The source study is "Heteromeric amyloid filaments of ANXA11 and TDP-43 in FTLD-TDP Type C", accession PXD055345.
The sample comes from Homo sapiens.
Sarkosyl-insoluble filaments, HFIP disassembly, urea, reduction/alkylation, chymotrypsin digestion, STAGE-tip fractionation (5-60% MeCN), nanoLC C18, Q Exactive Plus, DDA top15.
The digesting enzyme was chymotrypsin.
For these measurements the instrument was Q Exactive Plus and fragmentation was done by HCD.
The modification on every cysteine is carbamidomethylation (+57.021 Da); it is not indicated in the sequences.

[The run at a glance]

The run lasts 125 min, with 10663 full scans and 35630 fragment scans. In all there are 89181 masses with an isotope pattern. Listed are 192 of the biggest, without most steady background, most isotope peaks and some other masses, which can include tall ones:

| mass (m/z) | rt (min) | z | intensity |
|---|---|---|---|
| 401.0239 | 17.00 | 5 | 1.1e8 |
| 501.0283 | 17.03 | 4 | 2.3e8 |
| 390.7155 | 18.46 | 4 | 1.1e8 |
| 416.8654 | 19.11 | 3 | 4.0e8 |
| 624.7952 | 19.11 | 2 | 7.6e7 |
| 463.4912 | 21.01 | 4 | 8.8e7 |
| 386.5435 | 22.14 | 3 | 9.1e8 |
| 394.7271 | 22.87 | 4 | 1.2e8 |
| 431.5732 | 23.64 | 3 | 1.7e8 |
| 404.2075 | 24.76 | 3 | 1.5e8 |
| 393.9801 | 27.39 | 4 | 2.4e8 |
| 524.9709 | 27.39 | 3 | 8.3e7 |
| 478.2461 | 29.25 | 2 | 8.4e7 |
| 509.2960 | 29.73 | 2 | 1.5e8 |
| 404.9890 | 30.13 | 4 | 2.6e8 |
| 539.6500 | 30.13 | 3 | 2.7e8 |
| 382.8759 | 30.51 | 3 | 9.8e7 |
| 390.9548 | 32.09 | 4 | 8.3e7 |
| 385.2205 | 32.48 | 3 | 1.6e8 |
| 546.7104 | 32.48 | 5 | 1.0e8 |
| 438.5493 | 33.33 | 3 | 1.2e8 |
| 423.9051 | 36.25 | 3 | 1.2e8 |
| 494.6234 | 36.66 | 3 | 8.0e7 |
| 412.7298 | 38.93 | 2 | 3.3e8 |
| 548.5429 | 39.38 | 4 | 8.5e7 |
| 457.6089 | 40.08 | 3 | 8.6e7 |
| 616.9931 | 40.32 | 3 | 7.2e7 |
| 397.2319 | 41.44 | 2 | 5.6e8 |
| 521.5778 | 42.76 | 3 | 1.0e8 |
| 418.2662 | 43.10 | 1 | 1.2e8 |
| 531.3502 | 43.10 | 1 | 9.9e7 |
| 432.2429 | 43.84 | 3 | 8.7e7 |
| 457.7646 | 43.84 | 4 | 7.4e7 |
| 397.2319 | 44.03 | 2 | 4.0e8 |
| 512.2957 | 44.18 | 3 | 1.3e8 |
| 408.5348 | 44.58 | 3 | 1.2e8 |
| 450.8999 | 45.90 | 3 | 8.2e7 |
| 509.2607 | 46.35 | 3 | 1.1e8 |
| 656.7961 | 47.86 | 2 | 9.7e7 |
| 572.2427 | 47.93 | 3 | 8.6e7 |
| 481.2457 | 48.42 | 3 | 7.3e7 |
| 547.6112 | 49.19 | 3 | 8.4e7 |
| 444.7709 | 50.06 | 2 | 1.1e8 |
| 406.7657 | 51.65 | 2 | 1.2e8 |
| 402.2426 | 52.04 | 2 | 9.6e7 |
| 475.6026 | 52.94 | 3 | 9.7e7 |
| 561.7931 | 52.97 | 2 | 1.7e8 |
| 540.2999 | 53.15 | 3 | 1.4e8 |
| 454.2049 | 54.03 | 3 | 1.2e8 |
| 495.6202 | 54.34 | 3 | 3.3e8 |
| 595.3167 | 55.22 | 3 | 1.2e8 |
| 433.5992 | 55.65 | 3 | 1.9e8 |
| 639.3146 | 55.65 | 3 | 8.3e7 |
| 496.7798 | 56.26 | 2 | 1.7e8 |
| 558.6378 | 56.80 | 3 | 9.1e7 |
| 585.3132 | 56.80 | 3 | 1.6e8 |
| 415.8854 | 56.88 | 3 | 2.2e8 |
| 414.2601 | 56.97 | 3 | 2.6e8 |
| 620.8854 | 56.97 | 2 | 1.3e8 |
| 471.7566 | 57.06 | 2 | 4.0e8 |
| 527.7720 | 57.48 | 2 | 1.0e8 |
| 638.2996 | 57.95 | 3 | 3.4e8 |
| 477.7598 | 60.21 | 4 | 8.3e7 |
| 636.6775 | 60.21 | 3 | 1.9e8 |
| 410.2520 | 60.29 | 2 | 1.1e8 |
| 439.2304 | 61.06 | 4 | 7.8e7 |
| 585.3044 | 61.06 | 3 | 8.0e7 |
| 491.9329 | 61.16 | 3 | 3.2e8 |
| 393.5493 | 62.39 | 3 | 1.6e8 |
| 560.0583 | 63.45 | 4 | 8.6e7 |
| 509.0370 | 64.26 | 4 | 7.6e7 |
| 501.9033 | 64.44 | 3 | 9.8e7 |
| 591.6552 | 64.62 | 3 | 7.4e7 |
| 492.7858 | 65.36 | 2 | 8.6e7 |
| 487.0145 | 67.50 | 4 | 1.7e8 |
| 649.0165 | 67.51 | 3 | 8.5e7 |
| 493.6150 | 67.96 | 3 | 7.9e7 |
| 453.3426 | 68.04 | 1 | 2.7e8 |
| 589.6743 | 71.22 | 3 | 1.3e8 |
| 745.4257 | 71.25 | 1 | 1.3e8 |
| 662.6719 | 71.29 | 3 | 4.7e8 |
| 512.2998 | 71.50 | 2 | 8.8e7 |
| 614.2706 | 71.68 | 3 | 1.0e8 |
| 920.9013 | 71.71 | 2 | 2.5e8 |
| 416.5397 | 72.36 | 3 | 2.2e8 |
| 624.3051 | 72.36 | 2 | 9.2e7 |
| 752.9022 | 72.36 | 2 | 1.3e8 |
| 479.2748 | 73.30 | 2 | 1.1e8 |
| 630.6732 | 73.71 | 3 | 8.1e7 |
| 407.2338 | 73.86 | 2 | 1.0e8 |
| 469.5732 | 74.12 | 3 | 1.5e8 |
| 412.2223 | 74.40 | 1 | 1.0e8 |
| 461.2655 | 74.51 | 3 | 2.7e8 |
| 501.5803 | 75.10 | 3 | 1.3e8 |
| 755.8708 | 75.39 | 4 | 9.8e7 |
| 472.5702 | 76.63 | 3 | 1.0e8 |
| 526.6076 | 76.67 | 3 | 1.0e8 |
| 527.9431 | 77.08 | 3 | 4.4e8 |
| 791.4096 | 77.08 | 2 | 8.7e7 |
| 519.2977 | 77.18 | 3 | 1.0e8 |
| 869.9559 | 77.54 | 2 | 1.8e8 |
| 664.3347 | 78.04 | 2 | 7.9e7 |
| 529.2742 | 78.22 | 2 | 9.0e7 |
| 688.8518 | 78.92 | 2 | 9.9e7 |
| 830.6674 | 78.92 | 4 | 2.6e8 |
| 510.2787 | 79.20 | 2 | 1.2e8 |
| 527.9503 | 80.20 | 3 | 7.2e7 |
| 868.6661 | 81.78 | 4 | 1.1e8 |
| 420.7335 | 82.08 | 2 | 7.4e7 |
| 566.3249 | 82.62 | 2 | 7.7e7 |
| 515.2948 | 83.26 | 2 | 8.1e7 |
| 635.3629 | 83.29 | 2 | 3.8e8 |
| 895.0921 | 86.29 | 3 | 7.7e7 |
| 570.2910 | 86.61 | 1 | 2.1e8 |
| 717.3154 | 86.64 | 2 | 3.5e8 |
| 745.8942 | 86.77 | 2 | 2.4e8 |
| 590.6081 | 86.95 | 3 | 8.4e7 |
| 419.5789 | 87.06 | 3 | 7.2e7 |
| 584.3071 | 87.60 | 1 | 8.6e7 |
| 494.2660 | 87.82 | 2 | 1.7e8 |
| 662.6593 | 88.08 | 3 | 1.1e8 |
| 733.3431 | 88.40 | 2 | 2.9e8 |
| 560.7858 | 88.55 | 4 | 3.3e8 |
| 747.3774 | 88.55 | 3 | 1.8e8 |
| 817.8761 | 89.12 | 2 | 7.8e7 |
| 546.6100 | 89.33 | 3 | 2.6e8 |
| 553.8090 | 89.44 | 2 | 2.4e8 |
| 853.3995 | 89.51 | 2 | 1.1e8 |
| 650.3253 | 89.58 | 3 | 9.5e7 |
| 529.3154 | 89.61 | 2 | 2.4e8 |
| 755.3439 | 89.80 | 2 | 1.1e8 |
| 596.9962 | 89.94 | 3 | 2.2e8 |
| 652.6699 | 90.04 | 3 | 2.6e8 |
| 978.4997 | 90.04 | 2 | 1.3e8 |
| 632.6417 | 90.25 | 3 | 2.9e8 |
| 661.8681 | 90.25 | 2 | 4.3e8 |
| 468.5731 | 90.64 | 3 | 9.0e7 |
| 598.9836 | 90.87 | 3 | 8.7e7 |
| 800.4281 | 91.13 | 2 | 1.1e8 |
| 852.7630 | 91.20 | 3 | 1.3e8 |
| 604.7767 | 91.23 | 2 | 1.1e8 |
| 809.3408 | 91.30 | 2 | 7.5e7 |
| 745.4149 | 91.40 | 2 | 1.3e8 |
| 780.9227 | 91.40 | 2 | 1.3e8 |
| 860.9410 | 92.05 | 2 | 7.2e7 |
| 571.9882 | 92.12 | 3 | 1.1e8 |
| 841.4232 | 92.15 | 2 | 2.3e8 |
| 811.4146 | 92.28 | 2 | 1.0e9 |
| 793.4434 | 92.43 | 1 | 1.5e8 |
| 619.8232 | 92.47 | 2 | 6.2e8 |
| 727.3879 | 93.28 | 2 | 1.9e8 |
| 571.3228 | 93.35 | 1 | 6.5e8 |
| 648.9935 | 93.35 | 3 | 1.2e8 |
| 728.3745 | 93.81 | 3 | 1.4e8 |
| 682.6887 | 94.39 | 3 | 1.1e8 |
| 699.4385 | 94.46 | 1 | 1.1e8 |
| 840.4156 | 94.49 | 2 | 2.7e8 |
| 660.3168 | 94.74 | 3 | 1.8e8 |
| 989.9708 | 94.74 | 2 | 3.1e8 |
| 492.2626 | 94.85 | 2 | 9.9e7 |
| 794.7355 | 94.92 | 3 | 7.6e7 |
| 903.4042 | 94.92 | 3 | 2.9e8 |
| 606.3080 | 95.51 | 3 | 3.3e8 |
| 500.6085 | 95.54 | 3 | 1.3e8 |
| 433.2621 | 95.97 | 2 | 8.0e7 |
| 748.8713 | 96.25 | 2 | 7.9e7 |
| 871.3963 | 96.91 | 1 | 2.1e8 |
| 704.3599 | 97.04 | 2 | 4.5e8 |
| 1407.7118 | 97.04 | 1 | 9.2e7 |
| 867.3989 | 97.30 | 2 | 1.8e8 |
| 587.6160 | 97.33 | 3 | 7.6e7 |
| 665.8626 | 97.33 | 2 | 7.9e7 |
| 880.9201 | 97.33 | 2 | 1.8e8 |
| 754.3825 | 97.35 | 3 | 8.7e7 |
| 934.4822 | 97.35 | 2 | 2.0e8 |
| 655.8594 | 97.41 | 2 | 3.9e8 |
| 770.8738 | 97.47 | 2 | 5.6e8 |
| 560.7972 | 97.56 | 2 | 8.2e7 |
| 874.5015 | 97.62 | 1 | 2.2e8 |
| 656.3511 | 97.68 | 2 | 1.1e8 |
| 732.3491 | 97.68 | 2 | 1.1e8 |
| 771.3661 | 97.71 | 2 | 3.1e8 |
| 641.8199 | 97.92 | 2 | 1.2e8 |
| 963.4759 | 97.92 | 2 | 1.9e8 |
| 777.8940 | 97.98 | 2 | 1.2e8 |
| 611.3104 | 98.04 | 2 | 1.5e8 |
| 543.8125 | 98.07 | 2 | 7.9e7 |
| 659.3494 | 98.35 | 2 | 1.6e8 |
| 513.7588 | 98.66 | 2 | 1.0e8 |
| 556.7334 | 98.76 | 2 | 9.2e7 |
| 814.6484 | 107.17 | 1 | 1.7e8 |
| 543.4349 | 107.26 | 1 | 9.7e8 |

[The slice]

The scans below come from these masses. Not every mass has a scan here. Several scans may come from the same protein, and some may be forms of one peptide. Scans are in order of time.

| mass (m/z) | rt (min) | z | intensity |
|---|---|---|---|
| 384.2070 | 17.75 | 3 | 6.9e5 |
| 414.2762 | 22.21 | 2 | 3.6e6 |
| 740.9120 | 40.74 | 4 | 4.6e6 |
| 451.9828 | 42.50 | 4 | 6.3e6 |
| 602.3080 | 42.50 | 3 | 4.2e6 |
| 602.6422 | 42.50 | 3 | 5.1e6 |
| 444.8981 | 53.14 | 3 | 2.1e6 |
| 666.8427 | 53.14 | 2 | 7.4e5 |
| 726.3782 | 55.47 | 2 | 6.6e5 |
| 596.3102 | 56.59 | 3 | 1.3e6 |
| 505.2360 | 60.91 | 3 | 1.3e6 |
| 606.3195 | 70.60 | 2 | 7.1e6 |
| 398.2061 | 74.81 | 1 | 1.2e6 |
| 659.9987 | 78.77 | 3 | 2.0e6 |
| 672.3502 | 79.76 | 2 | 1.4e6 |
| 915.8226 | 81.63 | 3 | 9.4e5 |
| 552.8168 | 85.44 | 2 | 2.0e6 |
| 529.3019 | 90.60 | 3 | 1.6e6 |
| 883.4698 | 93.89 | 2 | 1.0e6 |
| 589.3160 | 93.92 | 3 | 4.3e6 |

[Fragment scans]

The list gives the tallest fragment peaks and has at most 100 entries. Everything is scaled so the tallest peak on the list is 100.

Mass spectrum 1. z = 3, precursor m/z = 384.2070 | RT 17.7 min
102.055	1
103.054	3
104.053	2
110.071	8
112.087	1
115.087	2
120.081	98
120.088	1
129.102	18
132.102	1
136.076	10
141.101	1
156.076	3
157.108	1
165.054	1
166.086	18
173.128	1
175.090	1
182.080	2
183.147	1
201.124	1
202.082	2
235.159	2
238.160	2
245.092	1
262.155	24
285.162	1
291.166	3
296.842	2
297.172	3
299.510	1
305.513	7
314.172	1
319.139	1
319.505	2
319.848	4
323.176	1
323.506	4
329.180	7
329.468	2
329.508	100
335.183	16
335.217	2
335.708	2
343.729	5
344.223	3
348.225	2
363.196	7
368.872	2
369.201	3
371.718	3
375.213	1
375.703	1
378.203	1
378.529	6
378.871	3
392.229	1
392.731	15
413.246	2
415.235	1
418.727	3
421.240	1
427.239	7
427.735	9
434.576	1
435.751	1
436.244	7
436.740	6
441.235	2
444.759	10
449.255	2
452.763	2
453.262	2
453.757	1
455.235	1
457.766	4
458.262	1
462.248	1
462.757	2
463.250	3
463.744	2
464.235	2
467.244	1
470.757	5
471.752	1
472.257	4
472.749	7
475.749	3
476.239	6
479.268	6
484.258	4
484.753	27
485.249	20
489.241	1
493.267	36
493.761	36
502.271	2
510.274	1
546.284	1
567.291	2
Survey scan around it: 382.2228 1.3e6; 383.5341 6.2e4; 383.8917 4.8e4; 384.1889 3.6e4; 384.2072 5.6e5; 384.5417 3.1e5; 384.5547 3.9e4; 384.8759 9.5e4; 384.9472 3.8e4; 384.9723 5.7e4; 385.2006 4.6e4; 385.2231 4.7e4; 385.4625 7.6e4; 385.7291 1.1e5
Proposed peptides:
- RRRLSDSNF | moderate
Protein: Synapsin-1 (SYN1, P17600), if the peptide is right
Peak annotations: imm F = 120.081, b8^2+ = 493.267, b8-NH3^2+ = 484.753, y1 = 166.086, b6^2+ = 392.731, b7-NH3^2+ = 427.735, b7-H2O^2+ = 427.239, b7^2+ = 436.244, precursor-NH3^3+ = 378.529, b8-H2O^2+ = 484.258, b5^2+ = 335.217, b3^2+ = 235.159, imm R-NH3 = 112.087, y8-NH3^2+ = 489.241, precursor-H2O^3+ = 378.203, b2^2+ = 157.108

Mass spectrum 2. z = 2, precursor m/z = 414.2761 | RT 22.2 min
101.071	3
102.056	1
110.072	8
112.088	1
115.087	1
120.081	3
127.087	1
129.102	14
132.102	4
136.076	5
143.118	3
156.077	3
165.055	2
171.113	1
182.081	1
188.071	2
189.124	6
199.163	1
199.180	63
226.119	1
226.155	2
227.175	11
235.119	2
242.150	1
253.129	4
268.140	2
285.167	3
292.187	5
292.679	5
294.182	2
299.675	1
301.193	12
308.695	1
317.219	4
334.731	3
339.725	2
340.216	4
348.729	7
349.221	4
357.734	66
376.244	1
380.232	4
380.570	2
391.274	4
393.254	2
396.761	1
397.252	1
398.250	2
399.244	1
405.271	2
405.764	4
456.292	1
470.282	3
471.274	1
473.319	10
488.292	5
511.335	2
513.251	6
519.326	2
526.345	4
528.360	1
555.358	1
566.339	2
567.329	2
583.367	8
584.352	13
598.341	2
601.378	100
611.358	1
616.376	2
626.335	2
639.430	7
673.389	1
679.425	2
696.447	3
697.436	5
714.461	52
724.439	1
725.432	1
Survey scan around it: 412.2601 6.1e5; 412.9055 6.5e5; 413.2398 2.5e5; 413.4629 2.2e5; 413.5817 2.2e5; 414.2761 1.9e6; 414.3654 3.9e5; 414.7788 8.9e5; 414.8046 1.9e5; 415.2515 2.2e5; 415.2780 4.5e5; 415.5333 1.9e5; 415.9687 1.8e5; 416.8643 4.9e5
Proposed peptides:
- LLQRKGL | very high
Protein: IQ motif and SEC7 domain-containing protein 1 (IQSEC1, Q6DN90) (or a close relative)
Peak annotations: y5 = 601.378, y6^2+ = 357.734, a2 = 199.180, y6 = 714.461, y5-NH3 = 584.352, y5^2+ = 301.193, b2 = 227.175, y4 = 473.319, b6^2+ = 348.729, b5 = 639.430, y2 = 189.124, y6-NH3 = 697.436, y5-NH3^2+ = 292.679, precursor-NH3^2+ = 405.764, y3 = 317.219, internal LQRK = 526.345, b6-NH3^2+ = 340.216, y6-NH3^2+ = 349.221, y1 = 132.102, imm Q = 101.071, b6 = 696.447, internal QRKG = 470.282, internal QR = 285.167, b6-H2O^2+ = 339.725, precursor-H2O^2+ = 405.271, b4 = 511.335, internal LQR = 398.250, b6-NH3 = 679.425, imm R-NH3 = 112.088, internal LQ = 242.150, y2-H2O = 171.113, y4-NH3 = 456.292

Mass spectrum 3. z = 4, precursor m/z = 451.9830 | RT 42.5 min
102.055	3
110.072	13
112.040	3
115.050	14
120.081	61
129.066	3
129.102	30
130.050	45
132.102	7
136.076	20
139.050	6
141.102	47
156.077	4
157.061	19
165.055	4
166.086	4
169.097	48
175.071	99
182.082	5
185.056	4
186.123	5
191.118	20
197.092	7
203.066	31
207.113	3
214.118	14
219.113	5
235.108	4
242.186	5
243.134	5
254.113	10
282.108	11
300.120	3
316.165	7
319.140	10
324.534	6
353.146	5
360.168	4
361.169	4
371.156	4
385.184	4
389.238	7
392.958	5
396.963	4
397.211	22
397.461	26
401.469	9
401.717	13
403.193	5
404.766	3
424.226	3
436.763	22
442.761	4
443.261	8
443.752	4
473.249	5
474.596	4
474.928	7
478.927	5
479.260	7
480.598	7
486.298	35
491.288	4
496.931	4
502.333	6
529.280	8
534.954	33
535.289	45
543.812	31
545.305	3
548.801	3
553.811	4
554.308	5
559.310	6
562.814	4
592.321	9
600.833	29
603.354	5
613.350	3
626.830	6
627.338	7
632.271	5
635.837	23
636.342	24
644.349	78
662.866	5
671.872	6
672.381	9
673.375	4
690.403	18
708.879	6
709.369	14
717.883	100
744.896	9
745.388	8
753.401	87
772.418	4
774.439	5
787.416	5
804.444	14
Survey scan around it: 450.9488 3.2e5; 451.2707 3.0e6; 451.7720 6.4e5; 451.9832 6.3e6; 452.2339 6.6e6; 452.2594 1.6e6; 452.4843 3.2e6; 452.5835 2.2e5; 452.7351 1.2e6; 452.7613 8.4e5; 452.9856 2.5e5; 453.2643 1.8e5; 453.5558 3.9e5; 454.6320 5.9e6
Proposed peptides:
- DSPAFSNDVIRKRHY | very high
Protein: IQ motif and SEC7 domain-containing protein 1 (IQSEC1, Q6DN90)
Peak annotations: y11^2+ = 717.883, a2 = 175.071, y12^2+ = 753.401, y10^2+ = 644.349, imm F = 120.081, internal PA = 169.097, internal PA-CO = 141.102, y13^3+ isotope = 535.289, y7^2+ = 486.298, y13^3+ = 534.954, b2 = 203.066, y8^2+ = 543.812, y9^2+ = 600.833, y10-NH3^2+ isotope = 636.342, y10-NH3^2+ = 635.837, y6^2+ = 436.763, internal AF-CO = 191.118, imm Y = 136.076, y11-NH3^2+ = 709.369, imm H = 110.072, y13^4+ isotope = 401.717, b3-H2O = 282.108, y2 = 319.140, y9-NH3^2+ = 592.321, y12-NH3^2+ = 744.896, y13^4+ = 401.469, y11^3+ isotope = 479.260, internal PAF = 316.165, y7^3+ = 324.534, y11-H2O^2+ = 708.879, y11^3+ = 478.927, internal PAFSND = 632.271, internal AF = 219.113, b4-H2O = 353.146, y1 = 182.082, internal FS = 235.108, b4 = 371.156, b2-H2O = 185.056, b3 = 300.120, internal FS-CO = 207.113

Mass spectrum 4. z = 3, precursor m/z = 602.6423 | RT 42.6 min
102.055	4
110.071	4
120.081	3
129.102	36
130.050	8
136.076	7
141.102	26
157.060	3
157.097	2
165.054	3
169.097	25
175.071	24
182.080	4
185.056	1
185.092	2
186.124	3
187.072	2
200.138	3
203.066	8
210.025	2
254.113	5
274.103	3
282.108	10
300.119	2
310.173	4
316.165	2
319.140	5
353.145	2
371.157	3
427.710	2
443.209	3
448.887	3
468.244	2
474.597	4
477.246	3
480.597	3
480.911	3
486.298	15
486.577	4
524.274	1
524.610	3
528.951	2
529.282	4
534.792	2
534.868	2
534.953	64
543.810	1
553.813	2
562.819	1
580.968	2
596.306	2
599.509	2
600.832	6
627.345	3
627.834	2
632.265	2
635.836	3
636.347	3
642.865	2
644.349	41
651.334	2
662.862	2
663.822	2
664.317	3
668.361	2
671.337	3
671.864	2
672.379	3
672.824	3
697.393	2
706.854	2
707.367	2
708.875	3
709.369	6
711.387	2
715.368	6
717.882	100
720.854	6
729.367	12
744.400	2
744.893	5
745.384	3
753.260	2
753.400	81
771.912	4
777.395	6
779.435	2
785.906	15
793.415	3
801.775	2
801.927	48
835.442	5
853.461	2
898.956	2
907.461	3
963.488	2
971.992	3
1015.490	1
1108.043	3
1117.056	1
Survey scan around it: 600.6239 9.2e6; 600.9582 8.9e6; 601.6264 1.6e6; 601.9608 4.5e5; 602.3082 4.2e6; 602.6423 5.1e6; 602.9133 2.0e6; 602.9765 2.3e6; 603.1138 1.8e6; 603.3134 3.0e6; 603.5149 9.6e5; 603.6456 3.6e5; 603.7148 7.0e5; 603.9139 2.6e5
Proposed peptides:
- DSPAFSNDVIRKRHY picked at isotope +1 | very high
Protein: IQ motif and SEC7 domain-containing protein 1 (IQSEC1, Q6DN90)
Peak annotations: y11^2+ = 717.882, y12^2+ = 753.400, y13^3+ = 534.953, y13^2+ = 801.927, y10^2+ = 644.349, internal PA-CO = 141.102, internal PA = 169.097, a2 = 175.071, y7^2+ = 486.298, b3-H2O = 282.108, b2 = 203.066, imm Y = 136.076, y11-NH3^2+ = 709.369, y9^2+ = 600.832, y2 = 319.140, y12-NH3^2+ = 744.893, imm H = 110.071, y1 = 182.080, b4 = 371.157, y13-NH3^2+ = 793.415, imm F = 120.081, y10-NH3^2+ = 635.836, y11-H2O^2+ = 708.875, internal PAF = 316.165, b3 = 300.119, y12-H2O^2+ = 744.400, b4-H2O = 353.145, internal PAFSND = 632.265, internal SP = 185.092, precursor-H2O^3+ = 596.306, internal SP-CO = 157.097, b2-H2O = 185.056, y8^2+ = 543.810

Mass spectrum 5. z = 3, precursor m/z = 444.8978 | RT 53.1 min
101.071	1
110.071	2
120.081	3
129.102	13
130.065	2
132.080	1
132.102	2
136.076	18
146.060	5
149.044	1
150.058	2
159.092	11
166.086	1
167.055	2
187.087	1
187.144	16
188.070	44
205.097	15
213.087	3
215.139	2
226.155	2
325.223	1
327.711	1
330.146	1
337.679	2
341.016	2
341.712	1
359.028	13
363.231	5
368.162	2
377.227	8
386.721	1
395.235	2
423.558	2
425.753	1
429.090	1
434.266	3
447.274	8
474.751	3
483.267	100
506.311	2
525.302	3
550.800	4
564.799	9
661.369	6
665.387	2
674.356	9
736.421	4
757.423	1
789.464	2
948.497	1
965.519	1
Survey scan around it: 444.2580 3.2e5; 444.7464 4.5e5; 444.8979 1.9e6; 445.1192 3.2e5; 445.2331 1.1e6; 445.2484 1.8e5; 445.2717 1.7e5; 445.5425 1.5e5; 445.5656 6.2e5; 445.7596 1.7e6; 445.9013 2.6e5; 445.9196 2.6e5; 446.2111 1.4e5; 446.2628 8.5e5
Proposed peptides:
- RLRAGGAAPDYW | high
Protein: IQ motif and SEC7 domain-containing protein 1 (IQSEC1, Q6DN90)
Peak annotations: b10^2+ = 483.267, imm Y = 136.076, y1 = 205.097, imm W = 159.092, b11^2+ = 564.799, b8^2+ = 377.227, b8-NH3 = 736.421, internal PD = 213.087, b10-NH3^2+ = 474.751, y2 = 368.162, b7-NH3 = 665.387, b10-NH3 = 948.497, b9^2+ = 425.753, y1-H2O = 187.087, b7^2+ = 341.712, b10 = 965.519

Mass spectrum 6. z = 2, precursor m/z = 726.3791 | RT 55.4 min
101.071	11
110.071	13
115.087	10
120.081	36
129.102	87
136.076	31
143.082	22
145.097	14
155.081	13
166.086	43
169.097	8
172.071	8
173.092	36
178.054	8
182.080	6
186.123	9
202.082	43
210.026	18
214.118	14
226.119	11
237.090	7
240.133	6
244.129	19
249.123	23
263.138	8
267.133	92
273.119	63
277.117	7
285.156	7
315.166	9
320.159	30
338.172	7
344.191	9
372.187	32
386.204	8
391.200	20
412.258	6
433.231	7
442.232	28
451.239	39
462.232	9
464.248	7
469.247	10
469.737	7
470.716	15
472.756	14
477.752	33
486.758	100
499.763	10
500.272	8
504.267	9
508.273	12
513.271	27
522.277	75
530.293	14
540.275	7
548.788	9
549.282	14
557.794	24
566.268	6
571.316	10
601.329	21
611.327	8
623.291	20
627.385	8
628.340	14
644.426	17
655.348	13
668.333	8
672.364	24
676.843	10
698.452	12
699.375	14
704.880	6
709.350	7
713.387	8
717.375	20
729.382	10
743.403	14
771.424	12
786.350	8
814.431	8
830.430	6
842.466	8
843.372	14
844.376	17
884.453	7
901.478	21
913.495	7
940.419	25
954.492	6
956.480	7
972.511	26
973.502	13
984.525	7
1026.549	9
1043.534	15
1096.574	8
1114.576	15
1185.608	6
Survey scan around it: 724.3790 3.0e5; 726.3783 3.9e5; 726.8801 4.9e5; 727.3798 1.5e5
Proposed peptides:
- SNAVKQTTAAAAATF | very high
Protein: Synapsin-1 (SYN1, P17600)
Peak annotations: b10^2+ = 486.758, y2 = 267.133, b11^2+ = 522.277, b3 = 273.119, y1 = 166.086, b2 = 202.082, b9^2+ = 451.239, imm F = 120.081, internal TA = 173.092, b10-H2O^2+ = 477.752, b4 = 372.187, y3-H2O = 320.159, b9-H2O^2+ = 442.232, b11-H2O^2+ = 513.271, b10 = 972.511, b12^2+ = 557.794, y2-H2O = 249.123, internal AA = 143.082, b9 = 901.478, y4-H2O = 391.200, precursor-H2O^2+ = 717.375, internal TAA = 244.129, b11 = 1043.534, b12 = 1114.576, b12-NH3^2+ = 549.282, internal AAA = 214.118, internal TA-CO = 145.097, b6 = 628.340, internal TA-H2O = 155.081, imm Q = 101.071, internal TAA-H2O = 226.119, internal AA-CO = 115.087, b7 = 729.382, y5-H2O = 462.232, a4 = 344.191, internal TAAA = 315.166, b12-H2O^2+ = 548.788, b12-H2O = 1096.574, internal NAV = 285.156, y3 = 338.172, b9-NH3 = 884.453, b10-H2O = 954.492, b8 = 830.430, b13 = 1185.608

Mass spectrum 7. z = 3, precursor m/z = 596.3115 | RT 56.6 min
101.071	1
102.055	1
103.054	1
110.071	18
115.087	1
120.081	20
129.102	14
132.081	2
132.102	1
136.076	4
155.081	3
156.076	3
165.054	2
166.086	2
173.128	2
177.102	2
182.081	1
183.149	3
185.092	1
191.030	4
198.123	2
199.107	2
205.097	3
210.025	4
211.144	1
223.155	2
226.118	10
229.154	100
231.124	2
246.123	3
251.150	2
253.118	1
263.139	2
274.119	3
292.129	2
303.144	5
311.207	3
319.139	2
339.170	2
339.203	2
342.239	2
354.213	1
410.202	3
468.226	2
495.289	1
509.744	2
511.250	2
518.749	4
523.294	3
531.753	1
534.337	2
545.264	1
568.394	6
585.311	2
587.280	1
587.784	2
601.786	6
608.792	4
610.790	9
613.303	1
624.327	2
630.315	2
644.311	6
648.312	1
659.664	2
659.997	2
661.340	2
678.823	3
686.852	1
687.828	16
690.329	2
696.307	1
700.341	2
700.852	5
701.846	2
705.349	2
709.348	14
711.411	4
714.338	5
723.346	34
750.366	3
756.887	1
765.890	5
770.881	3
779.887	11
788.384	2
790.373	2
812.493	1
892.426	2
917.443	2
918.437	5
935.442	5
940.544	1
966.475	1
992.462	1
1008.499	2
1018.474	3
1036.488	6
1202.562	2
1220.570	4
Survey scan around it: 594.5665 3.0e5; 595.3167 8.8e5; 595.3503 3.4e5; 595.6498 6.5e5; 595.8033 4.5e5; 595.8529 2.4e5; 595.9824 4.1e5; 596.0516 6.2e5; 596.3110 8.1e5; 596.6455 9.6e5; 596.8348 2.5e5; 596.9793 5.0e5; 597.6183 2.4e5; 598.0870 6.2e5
Proposed peptides:
- ASPGRGSHGQTPSPGALPL | very high
Protein: Synapsin-1 (SYN1, P17600)
Peak annotations: y2 = 229.154, b16^2+ = 723.346, imm H = 110.071, b15^2+ = 687.828, b17^2+ = 779.887, internal PGA = 226.118, b13^2+ = 610.790, b13-H2O^2+ = 601.786, b11 = 1036.488, b16-H2O^2+ = 714.338, b10 = 935.442, b11^2+ = 518.749, b13 = 1220.570, b11-H2O = 1018.474, b17-H2O^2+ = 770.881, b8 = 750.366, internal PSPGA = 410.202, b15-H2O^2+ = 678.823, internal PG = 155.081, b11-H2O^2+ = 509.744, b13-H2O = 1202.562, a11 = 1008.499, internal PGAL = 339.203, y3 = 342.239, b10^2+ = 468.226, a7 = 585.311, internal TP = 199.107, y2-H2O = 211.144, y1 = 132.102, imm Q = 101.071, b7 = 613.303, internal SP = 185.092

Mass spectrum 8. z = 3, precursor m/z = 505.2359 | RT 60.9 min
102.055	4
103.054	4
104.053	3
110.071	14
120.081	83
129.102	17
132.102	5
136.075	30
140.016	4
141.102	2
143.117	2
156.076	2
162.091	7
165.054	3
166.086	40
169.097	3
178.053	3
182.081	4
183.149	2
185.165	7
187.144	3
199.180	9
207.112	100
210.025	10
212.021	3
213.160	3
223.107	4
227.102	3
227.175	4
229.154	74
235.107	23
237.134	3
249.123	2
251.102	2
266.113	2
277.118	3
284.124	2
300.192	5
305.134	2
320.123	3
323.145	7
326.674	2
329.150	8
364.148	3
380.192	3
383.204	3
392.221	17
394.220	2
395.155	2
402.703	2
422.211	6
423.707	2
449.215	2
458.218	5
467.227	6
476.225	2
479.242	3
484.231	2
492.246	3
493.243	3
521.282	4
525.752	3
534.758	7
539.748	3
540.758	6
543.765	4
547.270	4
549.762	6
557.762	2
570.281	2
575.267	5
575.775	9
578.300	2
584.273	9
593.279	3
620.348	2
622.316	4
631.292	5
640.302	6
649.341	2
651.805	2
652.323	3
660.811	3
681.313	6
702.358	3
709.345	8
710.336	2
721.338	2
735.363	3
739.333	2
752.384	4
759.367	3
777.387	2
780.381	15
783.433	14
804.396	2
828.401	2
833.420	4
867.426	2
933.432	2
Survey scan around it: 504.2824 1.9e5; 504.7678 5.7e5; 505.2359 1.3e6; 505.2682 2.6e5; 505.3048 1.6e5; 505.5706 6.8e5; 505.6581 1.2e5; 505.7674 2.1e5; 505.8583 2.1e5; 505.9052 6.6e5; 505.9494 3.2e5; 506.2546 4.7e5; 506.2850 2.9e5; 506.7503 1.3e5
Proposed peptides:
- SFEGPEKVHSSYF | very high
Protein: IQ motif and SEC7 domain-containing protein 1 (IQSEC1, Q6DN90)
Peak annotations: a2 = 207.112, imm F = 120.081, y1 = 166.086, imm Y = 136.075, b2 = 235.107, imm H = 110.071, b11-H2O^2+ = 584.273, y10^2+ = 575.775, y2 = 329.150, b10^2+ = 549.762, y11^2+ = 640.302, b10-H2O^2+ = 540.758, y11-H2O^2+ = 631.292, internal SY-CO = 223.107, imm E = 102.055, y9^2+ = 547.270, internal PE = 227.102, b11^2+ = 593.279, b3 = 364.148, internal FE = 277.118, internal VH = 237.134, y7 = 867.426, internal EGP-H2O = 266.113, y12^3+ = 476.225, y6 = 739.333, internal FE-CO = 249.123, y6-H2O = 721.338, internal SY = 251.102, internal EGP = 284.124
Probably co-isolated: GQHVVGMAPL [z=2] - y1 = 132.102, y2 = 229.154, y3 = 300.192, b3 = 323.145, b4 = 422.211, b5 = 521.282, b6 = 578.300, b7 = 709.345, b8 = 780.381

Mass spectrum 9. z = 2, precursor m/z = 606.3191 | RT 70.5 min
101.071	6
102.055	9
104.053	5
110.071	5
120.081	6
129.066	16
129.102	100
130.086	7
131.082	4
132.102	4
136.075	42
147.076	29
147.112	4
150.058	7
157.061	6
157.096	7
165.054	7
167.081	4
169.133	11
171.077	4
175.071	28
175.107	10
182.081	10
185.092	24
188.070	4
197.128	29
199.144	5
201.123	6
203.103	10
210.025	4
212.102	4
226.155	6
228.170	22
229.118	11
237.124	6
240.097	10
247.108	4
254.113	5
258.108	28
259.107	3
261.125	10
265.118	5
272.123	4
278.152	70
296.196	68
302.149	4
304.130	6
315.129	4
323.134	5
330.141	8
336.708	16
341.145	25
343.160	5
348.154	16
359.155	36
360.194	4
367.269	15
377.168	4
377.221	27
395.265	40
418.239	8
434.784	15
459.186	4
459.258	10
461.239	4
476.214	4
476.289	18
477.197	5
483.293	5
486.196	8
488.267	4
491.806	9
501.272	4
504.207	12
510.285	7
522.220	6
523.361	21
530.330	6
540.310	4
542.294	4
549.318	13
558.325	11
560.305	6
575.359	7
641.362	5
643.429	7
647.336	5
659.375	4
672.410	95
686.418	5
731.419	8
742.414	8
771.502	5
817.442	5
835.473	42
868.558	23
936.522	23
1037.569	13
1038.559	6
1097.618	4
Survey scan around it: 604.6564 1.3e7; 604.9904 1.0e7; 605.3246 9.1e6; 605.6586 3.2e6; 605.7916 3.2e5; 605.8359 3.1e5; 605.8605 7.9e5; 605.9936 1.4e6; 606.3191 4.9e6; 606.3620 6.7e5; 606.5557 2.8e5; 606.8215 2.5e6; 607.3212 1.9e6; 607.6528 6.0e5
Proposed peptides:
- SSTTYPVVVKM | very high
Protein: Synapsin-1 (SYN1, P17600)
Peak annotations: y6 = 672.410, y2 = 278.152, internal PVV = 296.196, imm Y = 136.075, y7 = 835.473, internal PVVV = 395.265, b4-H2O = 359.155, internal PV = 197.128, a2 = 147.076, b2 = 175.071, b3-H2O = 258.108, y3 = 377.221, internal TT-H2O = 185.092, y8 = 936.522, internal VK = 228.170, internal PVVVK = 523.361, y4 = 476.289, y6^2+ = 336.708, y9 = 1037.569, internal PV-CO = 169.133, internal TT-CO = 175.107, internal TT = 203.103, y4-NH3 = 459.258, y2-NH3 = 261.125, y7^2+ = 418.239, y9-H2O^2+ = 510.285, y1 = 150.058, y5 = 575.359, b2-H2O = 157.061, internal TY-CO = 237.124, b5-H2O = 522.220, internal TY = 265.118, internal VV = 199.144, imm M = 104.053, b4 = 377.168, internal TY-H2O = 247.108, internal TYPV = 461.239, y3-NH3 = 360.194

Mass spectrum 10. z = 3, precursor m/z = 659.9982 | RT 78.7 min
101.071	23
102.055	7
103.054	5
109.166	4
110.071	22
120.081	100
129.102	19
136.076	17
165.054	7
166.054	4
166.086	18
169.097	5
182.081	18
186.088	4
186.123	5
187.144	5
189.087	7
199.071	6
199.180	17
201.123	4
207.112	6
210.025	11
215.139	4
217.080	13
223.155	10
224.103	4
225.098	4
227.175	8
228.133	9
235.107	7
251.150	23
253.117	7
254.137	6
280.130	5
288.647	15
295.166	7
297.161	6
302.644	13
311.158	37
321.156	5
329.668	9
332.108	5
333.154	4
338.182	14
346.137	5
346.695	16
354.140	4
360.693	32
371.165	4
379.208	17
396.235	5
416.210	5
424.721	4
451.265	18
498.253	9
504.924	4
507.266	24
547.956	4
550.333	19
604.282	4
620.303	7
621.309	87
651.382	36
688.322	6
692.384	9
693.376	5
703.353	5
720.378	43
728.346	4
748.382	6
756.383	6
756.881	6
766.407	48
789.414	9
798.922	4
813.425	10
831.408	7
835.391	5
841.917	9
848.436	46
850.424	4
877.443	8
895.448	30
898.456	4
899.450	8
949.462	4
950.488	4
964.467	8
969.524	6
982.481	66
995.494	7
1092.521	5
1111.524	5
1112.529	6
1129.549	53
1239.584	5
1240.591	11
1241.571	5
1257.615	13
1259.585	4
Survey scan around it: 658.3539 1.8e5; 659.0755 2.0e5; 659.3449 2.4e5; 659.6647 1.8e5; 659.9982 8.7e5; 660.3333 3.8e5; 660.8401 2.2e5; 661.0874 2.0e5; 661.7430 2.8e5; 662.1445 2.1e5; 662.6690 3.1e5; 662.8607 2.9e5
Proposed peptides:
- HLQQNVQFSEDTVRLY picked at isotope +1 | very high
Protein: Serine/threonine-protein kinase 32C (STK32C, Q86UX6)
Peak annotations: imm F = 120.081, b5 = 621.309, y8 = 982.481, y9 = 1129.549, y6 = 766.407, b7 = 848.436, b6 = 720.378, b5^2+ = 311.158, y5 = 651.382, b6^2+ = 360.693, y7 = 895.448, b4 = 507.266, b2 = 251.150, imm Q = 101.071, imm H = 110.071, y4 = 550.333, y3 = 451.265, y1 = 182.081, b3 = 379.208, imm Y = 136.076, internal SE = 217.080, y10 = 1257.615, b5-NH3^2+ = 302.644, y10-NH3 = 1240.591, a2 = 223.155, internal VQ = 228.133, b8^2+ = 498.253, b14^2+ = 841.917, a6 = 692.384, y8-H2O = 964.467, y7-H2O = 877.443, b7-NH3 = 831.408, internal FS = 235.107, imm E = 102.055, internal SE-CO = 189.087, y2 = 295.166, y10-H2O^2+ = 620.303, internal FS-CO = 207.112, y9-NH3 = 1112.529, b4^2+ = 254.137, internal SE-H2O = 199.071, b6-NH3 = 703.353, internal SED = 332.108, b7-NH3^2+ = 416.210, b5-NH3 = 604.282, internal QQN = 371.165, b7^2+ = 424.721, b15^2+ = 898.456, internal TV = 201.123

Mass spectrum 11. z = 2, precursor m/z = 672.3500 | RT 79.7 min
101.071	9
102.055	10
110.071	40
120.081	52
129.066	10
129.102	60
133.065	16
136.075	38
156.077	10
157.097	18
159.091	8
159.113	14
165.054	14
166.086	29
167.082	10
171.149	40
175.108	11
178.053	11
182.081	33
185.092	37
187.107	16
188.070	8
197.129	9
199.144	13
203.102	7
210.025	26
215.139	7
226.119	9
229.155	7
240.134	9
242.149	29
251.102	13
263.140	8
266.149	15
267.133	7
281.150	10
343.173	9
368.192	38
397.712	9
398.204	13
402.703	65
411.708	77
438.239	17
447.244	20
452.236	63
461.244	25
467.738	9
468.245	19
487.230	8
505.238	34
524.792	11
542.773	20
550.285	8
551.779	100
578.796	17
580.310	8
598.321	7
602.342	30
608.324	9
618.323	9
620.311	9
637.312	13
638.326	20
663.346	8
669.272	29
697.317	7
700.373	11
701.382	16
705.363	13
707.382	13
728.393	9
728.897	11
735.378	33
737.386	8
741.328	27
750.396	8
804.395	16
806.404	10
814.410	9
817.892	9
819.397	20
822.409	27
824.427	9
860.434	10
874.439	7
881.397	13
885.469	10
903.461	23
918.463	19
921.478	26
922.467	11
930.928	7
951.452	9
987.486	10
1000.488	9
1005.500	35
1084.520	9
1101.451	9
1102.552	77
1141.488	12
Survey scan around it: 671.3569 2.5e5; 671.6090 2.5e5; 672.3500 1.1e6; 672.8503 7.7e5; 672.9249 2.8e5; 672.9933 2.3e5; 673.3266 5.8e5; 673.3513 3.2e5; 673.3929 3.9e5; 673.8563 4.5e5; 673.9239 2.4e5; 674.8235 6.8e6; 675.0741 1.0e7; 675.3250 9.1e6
Proposed peptides:
- AGIPSVNSLHSVY | very high
Protein: Synapsin-1 (SYN1, P17600)
Peak annotations: y10^2+ = 551.779, y10 = 1102.552, imm H = 110.071, imm Y = 136.075, y9 = 1005.500, y4 = 505.238, y1 = 182.081, b3 = 242.149, y7 = 819.397, y10-H2O^2+ = 542.773, y8 = 918.463, y6 = 705.363, internal PSVN = 398.204, y2 = 281.150, y9-H2O = 987.486, b2 = 129.066, y11^2+ = 608.324, a2 = 101.071, y5 = 618.323, precursor-H2O^2+ = 663.346, y2-H2O = 263.140, y4-H2O = 487.230, internal PSVNSL = 598.321

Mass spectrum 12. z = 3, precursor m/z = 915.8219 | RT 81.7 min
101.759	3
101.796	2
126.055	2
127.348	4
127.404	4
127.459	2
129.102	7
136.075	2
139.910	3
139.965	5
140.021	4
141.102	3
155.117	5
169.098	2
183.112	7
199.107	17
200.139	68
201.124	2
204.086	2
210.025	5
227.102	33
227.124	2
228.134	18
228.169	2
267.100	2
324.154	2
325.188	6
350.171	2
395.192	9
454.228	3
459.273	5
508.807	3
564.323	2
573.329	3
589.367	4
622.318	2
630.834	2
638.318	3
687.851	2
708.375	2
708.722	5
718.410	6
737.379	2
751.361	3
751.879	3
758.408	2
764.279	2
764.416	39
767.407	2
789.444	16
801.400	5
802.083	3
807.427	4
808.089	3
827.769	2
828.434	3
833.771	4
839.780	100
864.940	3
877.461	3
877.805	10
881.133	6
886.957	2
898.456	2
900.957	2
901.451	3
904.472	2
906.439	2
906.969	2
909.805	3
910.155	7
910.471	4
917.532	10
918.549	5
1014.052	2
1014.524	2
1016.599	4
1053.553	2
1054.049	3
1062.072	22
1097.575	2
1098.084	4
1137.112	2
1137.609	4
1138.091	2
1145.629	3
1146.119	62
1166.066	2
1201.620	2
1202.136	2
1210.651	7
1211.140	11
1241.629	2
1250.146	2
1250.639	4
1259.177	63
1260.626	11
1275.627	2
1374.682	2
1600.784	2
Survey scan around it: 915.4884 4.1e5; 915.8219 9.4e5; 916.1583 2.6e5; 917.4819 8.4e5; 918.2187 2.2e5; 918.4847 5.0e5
Proposed peptides:
- NLPEPAPPRPSLSQDEVKAETIRSL picked at isotope +1 | very high
Protein: Synapsin-1 (SYN1, P17600)
Peak annotations: y23^3+ = 839.780, a2 = 200.139, y23^2+ = 1259.177, y21^2+ = 1146.119, internal PE = 227.102, y19^2+ = 1062.072, b2 = 228.134, internal PE-CO = 199.107, y7 = 789.444, y8 = 917.532, internal PEPA = 395.192, y22^2+ = 1210.651, b3 = 325.188, y6 = 718.410, y8^2+ = 459.273, y21-NH3^2+ = 1137.609, y22^3+ = 807.427, y5 = 589.367, y20^2+ isotope = 1098.084, y9 = 1016.599, y23-NH3^2+ = 1250.639, y9^2+ = 508.807, b4 = 454.228, b16^2+ = 864.940, precursor-NH3^3+ = 909.805, y19-NH3^2+ isotope = 1054.049, internal PA-CO = 141.102, y10^2+ = 573.329, y21-H2O^2+ = 1137.112, y10-H2O^2+ = 564.323, y23-H2O^2+ = 1250.146, y22-H2O^2+ = 1201.620, y22-NH3^2+ = 1202.136, b6 = 622.318, y16^2+ = 886.957, y2-H2O = 201.124, y20^2+ = 1097.575, y11^2+ = 630.834, y19-NH3^2+ = 1053.553, internal PA = 169.098, internal PEP = 324.154, internal VK = 228.169

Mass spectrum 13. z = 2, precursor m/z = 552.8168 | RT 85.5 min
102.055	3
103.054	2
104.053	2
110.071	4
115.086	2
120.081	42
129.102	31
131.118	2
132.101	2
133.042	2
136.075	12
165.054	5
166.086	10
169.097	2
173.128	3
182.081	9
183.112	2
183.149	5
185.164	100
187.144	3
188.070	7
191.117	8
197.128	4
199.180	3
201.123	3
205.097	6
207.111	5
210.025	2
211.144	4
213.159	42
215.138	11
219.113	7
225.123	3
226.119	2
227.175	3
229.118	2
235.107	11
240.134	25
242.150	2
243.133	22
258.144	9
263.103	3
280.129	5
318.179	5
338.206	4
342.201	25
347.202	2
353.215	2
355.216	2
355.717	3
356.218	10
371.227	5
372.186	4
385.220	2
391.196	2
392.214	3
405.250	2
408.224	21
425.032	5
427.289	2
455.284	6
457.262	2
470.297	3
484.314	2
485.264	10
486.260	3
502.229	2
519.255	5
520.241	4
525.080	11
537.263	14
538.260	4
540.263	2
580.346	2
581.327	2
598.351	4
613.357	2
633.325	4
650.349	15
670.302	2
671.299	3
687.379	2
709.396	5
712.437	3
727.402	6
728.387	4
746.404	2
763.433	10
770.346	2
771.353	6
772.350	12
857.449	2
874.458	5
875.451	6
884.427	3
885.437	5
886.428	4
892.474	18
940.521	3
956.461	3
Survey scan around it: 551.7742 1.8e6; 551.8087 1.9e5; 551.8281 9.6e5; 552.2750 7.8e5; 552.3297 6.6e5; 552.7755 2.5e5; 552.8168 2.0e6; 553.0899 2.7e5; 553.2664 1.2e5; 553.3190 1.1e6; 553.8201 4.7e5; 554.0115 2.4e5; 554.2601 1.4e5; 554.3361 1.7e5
Proposed peptides:
- VIEIIEKNF | very high
Protein: Complex I assembly factor TMEM126B, mitochondrial (TMEM126B, Q8IUX1)
Peak annotations: a2 = 185.164, b2 = 213.159, imm F = 120.081, internal EK-H2O = 240.134, b3 = 342.201, internal IE = 243.133, y3 = 408.224, y7 = 892.474, y5 = 650.349, y4 = 537.263, internal IE-CO = 215.138, y1 = 166.086, internal IEI = 356.218, y6 = 763.433, internal EK = 258.144, y7-NH3 = 875.451, b4 = 455.284, y7-H2O = 874.458, y2 = 280.129, y4-H2O = 519.255, internal IEK = 371.227, y4-NH3 = 520.241, internal IEI-H2O = 338.206, y5-NH3 = 633.325, internal EKN = 372.186, imm E = 102.055, internal II-CO = 199.180, y2-NH3 = 263.103, internal II = 227.175, internal IE-H2O = 225.123, y6-NH3 = 746.404, a4 = 427.289, internal IEK-H2O = 353.215, y3-NH3 = 391.196, internal IIEK = 484.314

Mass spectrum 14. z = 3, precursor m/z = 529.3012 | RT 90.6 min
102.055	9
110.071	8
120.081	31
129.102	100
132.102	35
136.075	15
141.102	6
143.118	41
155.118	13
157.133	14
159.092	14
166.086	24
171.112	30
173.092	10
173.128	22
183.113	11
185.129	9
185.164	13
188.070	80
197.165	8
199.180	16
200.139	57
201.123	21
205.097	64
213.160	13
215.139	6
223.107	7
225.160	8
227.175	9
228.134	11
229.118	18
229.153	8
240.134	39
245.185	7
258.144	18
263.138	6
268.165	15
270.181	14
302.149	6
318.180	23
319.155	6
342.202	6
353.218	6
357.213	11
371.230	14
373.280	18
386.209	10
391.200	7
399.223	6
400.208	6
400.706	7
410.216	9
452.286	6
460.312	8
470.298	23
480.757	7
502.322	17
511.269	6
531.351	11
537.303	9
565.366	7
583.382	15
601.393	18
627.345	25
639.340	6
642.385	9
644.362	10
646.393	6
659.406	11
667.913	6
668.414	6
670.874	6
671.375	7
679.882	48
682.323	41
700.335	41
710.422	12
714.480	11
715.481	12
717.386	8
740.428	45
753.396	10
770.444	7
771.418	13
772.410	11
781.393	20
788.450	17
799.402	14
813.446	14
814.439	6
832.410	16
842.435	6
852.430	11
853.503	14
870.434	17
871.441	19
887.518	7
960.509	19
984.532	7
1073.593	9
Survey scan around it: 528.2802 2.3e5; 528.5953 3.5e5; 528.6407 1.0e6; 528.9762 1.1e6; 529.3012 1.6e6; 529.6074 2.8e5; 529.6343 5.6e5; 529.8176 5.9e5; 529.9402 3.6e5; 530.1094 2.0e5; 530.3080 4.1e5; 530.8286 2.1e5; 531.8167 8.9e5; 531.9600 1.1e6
Proposed peptides:
- NIATIIKDGERATAL | very high
Protein: Serine/threonine-protein kinase 32C (STK32C, Q86UX6)
Peak annotations: a2 = 200.139, y13^2+ = 679.882, y1 = 132.102, y9 = 960.509, y8 = 832.410, b2 = 228.134, y4-H2O = 357.213, y12^2+ = 644.362, y10^2+ = 537.303, imm E = 102.055, y2-H2O = 185.129, y10 = 1073.593, y7 = 717.386, y9^2+ = 480.757, y13-NH3^2+ = 671.375, y13-H2O^2+ = 670.874

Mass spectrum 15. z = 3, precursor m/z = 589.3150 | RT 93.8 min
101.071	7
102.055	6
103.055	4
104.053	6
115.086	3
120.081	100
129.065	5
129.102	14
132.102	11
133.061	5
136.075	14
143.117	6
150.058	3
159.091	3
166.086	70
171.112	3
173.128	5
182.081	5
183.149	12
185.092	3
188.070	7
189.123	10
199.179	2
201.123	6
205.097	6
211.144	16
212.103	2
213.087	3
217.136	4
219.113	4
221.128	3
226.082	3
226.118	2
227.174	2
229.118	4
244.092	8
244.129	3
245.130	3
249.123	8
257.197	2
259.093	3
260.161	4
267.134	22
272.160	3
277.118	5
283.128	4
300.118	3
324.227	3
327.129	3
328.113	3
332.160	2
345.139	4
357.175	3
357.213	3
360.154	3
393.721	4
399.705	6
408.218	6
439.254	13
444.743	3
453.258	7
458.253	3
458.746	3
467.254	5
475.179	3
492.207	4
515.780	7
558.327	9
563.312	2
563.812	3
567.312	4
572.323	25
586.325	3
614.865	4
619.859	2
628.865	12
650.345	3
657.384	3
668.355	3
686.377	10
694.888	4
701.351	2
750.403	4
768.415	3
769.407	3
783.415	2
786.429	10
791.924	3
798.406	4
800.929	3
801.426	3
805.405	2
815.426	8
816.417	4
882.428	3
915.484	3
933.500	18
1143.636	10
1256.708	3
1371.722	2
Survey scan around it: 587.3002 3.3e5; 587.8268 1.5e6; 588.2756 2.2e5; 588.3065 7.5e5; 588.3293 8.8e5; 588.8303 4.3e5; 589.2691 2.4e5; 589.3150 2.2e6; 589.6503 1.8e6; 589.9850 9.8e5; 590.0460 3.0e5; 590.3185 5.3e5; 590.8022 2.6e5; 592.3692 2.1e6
Proposed peptides:
- KKLGTEEFPLIDQTF | very high
Protein: Synapsin-1 (SYN1, P17600)
Peak annotations: imm F = 120.081, y1 = 166.086, b10^2+ = 572.323, y2 = 267.134, b8 = 933.500, internal PL = 211.144, b2^2+ = 129.102, internal PLID = 439.254, b11^2+ = 628.865, internal PL-CO = 183.149, b12^2+ = 686.377, b7 = 786.429, b10 = 1143.636, internal DQ = 244.092, y2-H2O = 249.123, y7-H2O = 815.426, imm Q = 101.071, b9^2+ = 515.780, imm E = 102.055, internal LG-CO = 143.117, internal ID-CO = 201.123, b8^2+ = 467.254, internal EF = 277.118, y4-H2O = 492.207, internal DQT = 345.139, internal ID = 229.118, b13^2+ = 750.403, b7^2+ = 393.721, internal PLIDQ = 567.312, y7-NH3 = 816.417, internal PLI = 324.227, internal LG = 171.112, internal DQT-H2O = 327.129, b8-H2O = 915.484, internal PLIDQT = 668.355, b14^2+ isotope = 801.426, internal IDQ = 357.175, b10-NH3^2+ = 563.812, b6 = 657.384, b7-NH3 = 769.407, internal LGT = 272.160, b14^2+ = 800.929, b11 = 1256.708, b8-NH3^2+ = 458.746, b8-H2O^2+ = 458.253, internal EE = 259.093, b14-H2O^2+ = 791.924, b7-H2O = 768.415, b10-H2O^2+ = 563.312, internal LI = 227.174, b2 = 257.197, internal LI-CO = 199.179, b11-H2O^2+ = 619.859

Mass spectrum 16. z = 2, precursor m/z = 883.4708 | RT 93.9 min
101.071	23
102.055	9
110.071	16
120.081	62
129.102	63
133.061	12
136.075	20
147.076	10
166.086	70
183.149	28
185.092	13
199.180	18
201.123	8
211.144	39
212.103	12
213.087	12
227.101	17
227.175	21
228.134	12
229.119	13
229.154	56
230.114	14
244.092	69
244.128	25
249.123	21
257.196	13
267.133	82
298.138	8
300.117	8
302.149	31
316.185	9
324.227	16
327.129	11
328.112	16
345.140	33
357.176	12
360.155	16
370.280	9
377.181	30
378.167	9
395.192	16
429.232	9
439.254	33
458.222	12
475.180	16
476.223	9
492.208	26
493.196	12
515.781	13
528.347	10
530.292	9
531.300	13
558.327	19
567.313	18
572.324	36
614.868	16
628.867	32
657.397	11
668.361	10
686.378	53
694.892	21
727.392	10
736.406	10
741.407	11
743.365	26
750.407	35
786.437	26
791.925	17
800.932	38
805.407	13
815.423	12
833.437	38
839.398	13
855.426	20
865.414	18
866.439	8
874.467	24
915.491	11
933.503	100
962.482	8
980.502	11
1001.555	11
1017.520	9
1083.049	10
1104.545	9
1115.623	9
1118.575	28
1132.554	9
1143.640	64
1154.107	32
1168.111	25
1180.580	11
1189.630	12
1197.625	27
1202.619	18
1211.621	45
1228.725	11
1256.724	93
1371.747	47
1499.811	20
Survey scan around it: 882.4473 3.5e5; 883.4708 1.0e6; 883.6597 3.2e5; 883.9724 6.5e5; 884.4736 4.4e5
The same neutral mass as scan 15, at another charge and at about the same time. Recurring here: that scan's b10^2+, b11, b11^2+, b12^2+, b13^2+, b14^2+, y1 and y2.
Proposed peptides:
- KKLGTEEFPLIDQTF | very high
Protein: Synapsin-1 (SYN1, P17600)
Peak annotations: b8 = 933.503, b11 = 1256.724, y2 = 267.133, y1 = 166.086, internal DQ = 244.092, b10 = 1143.640, imm F = 120.081, b12^2+ = 686.378, b12 = 1371.747, internal PL = 211.144, y7 = 833.437, b14^2+ = 800.932, b10^2+ = 572.324, b13^2+ = 750.407, internal PLID = 439.254, internal DQT = 345.140, b11^2+ = 628.867, y3-H2O = 377.181, internal PL-CO = 183.149, b7 = 786.437, y4-H2O = 492.208, precursor-H2O^2+ = 874.467, imm Q = 101.071, internal LI = 227.175, y2-H2O = 249.123, b13 = 1499.811, internal LI-CO = 199.180, internal PLIDQ = 567.313, b14-H2O^2+ = 791.925, y3 = 395.192, internal PLI = 324.227, internal QT = 230.114, b2 = 257.196, b9^2+ = 515.781, internal ID = 229.119, internal IDQ = 357.176, y7-H2O = 815.423, y4-NH3 = 493.196, internal QT-H2O = 212.103, internal IDQT = 458.222, internal DQT-H2O = 327.129, b8-H2O = 915.491, b6 = 657.397, a11 = 1228.725, y8 = 980.502, b13-H2O^2+ = 741.407, internal PLIDQT = 668.361, b5 = 528.347, b3 = 370.280, y3-NH3 = 378.167, imm E = 102.055, internal ID-CO = 201.123

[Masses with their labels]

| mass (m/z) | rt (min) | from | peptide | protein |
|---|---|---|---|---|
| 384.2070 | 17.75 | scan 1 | RRRLSDSNF (uncertain) | SYN1, if the peptide is right |
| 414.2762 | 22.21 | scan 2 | LLQRKGL | IQSEC1 (or a close relative) |
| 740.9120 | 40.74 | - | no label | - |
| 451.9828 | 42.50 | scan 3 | DSPAFSNDVIRKRHY | IQSEC1 |
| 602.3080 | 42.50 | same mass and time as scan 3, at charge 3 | DSPAFSNDVIRKRHY | IQSEC1 |
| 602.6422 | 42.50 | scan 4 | DSPAFSNDVIRKRHY picked at isotope +1 | IQSEC1 |
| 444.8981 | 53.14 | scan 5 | RLRAGGAAPDYW | IQSEC1 |
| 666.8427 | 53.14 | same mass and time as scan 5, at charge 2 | RLRAGGAAPDYW | IQSEC1 |
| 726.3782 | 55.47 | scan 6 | SNAVKQTTAAAAATF | SYN1 |
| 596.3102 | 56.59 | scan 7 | ASPGRGSHGQTPSPGALPL | SYN1 |
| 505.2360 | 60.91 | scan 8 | SFEGPEKVHSSYF | IQSEC1 |
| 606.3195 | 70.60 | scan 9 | SSTTYPVVVKM | SYN1 |
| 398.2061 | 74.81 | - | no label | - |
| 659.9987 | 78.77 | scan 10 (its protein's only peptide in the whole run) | HLQQNVQFSEDTVRLY picked at isotope +1 | STK32C (rests on one peptide) |
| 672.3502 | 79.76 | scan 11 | AGIPSVNSLHSVY | SYN1 |
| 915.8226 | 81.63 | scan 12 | NLPEPAPPRPSLSQDEVKAETIRSL picked at isotope +1 | SYN1 |
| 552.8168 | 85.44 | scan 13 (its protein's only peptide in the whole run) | VIEIIEKNF | TMEM126B (rests on one peptide) |
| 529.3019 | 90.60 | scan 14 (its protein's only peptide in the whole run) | NIATIIKDGERATAL | STK32C (rests on one peptide) |
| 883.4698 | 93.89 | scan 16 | KKLGTEEFPLIDQTF | SYN1 |
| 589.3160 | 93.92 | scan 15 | KKLGTEEFPLIDQTF | SYN1 |

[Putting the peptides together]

- Scans 2, 3, 4, 5 and 8: 4 peptides of IQ motif and SEC7 domain-containing protein 1 (IQSEC1, Q6DN90). These scans cover residues 180-192, 333-344, 514-528 and 563-569 of its 963 residues. 1 of the peptides could also come from a close relative.
- Scans 6, 7, 9, 11, 12, 15 and 16: 6 peptides of Synapsin-1 (SYN1, P17600). These scans cover residues 81-95, 208-220, 237-251, 260-270, 426-444 and 671-695 of its 705 residues. Scan 1 may belong here too.
- Scans 10 and 14: 2 peptides of Serine/threonine-protein kinase 32C (STK32C, Q86UX6). These scans cover residues 181-196 and 236-250 of its 486 residues.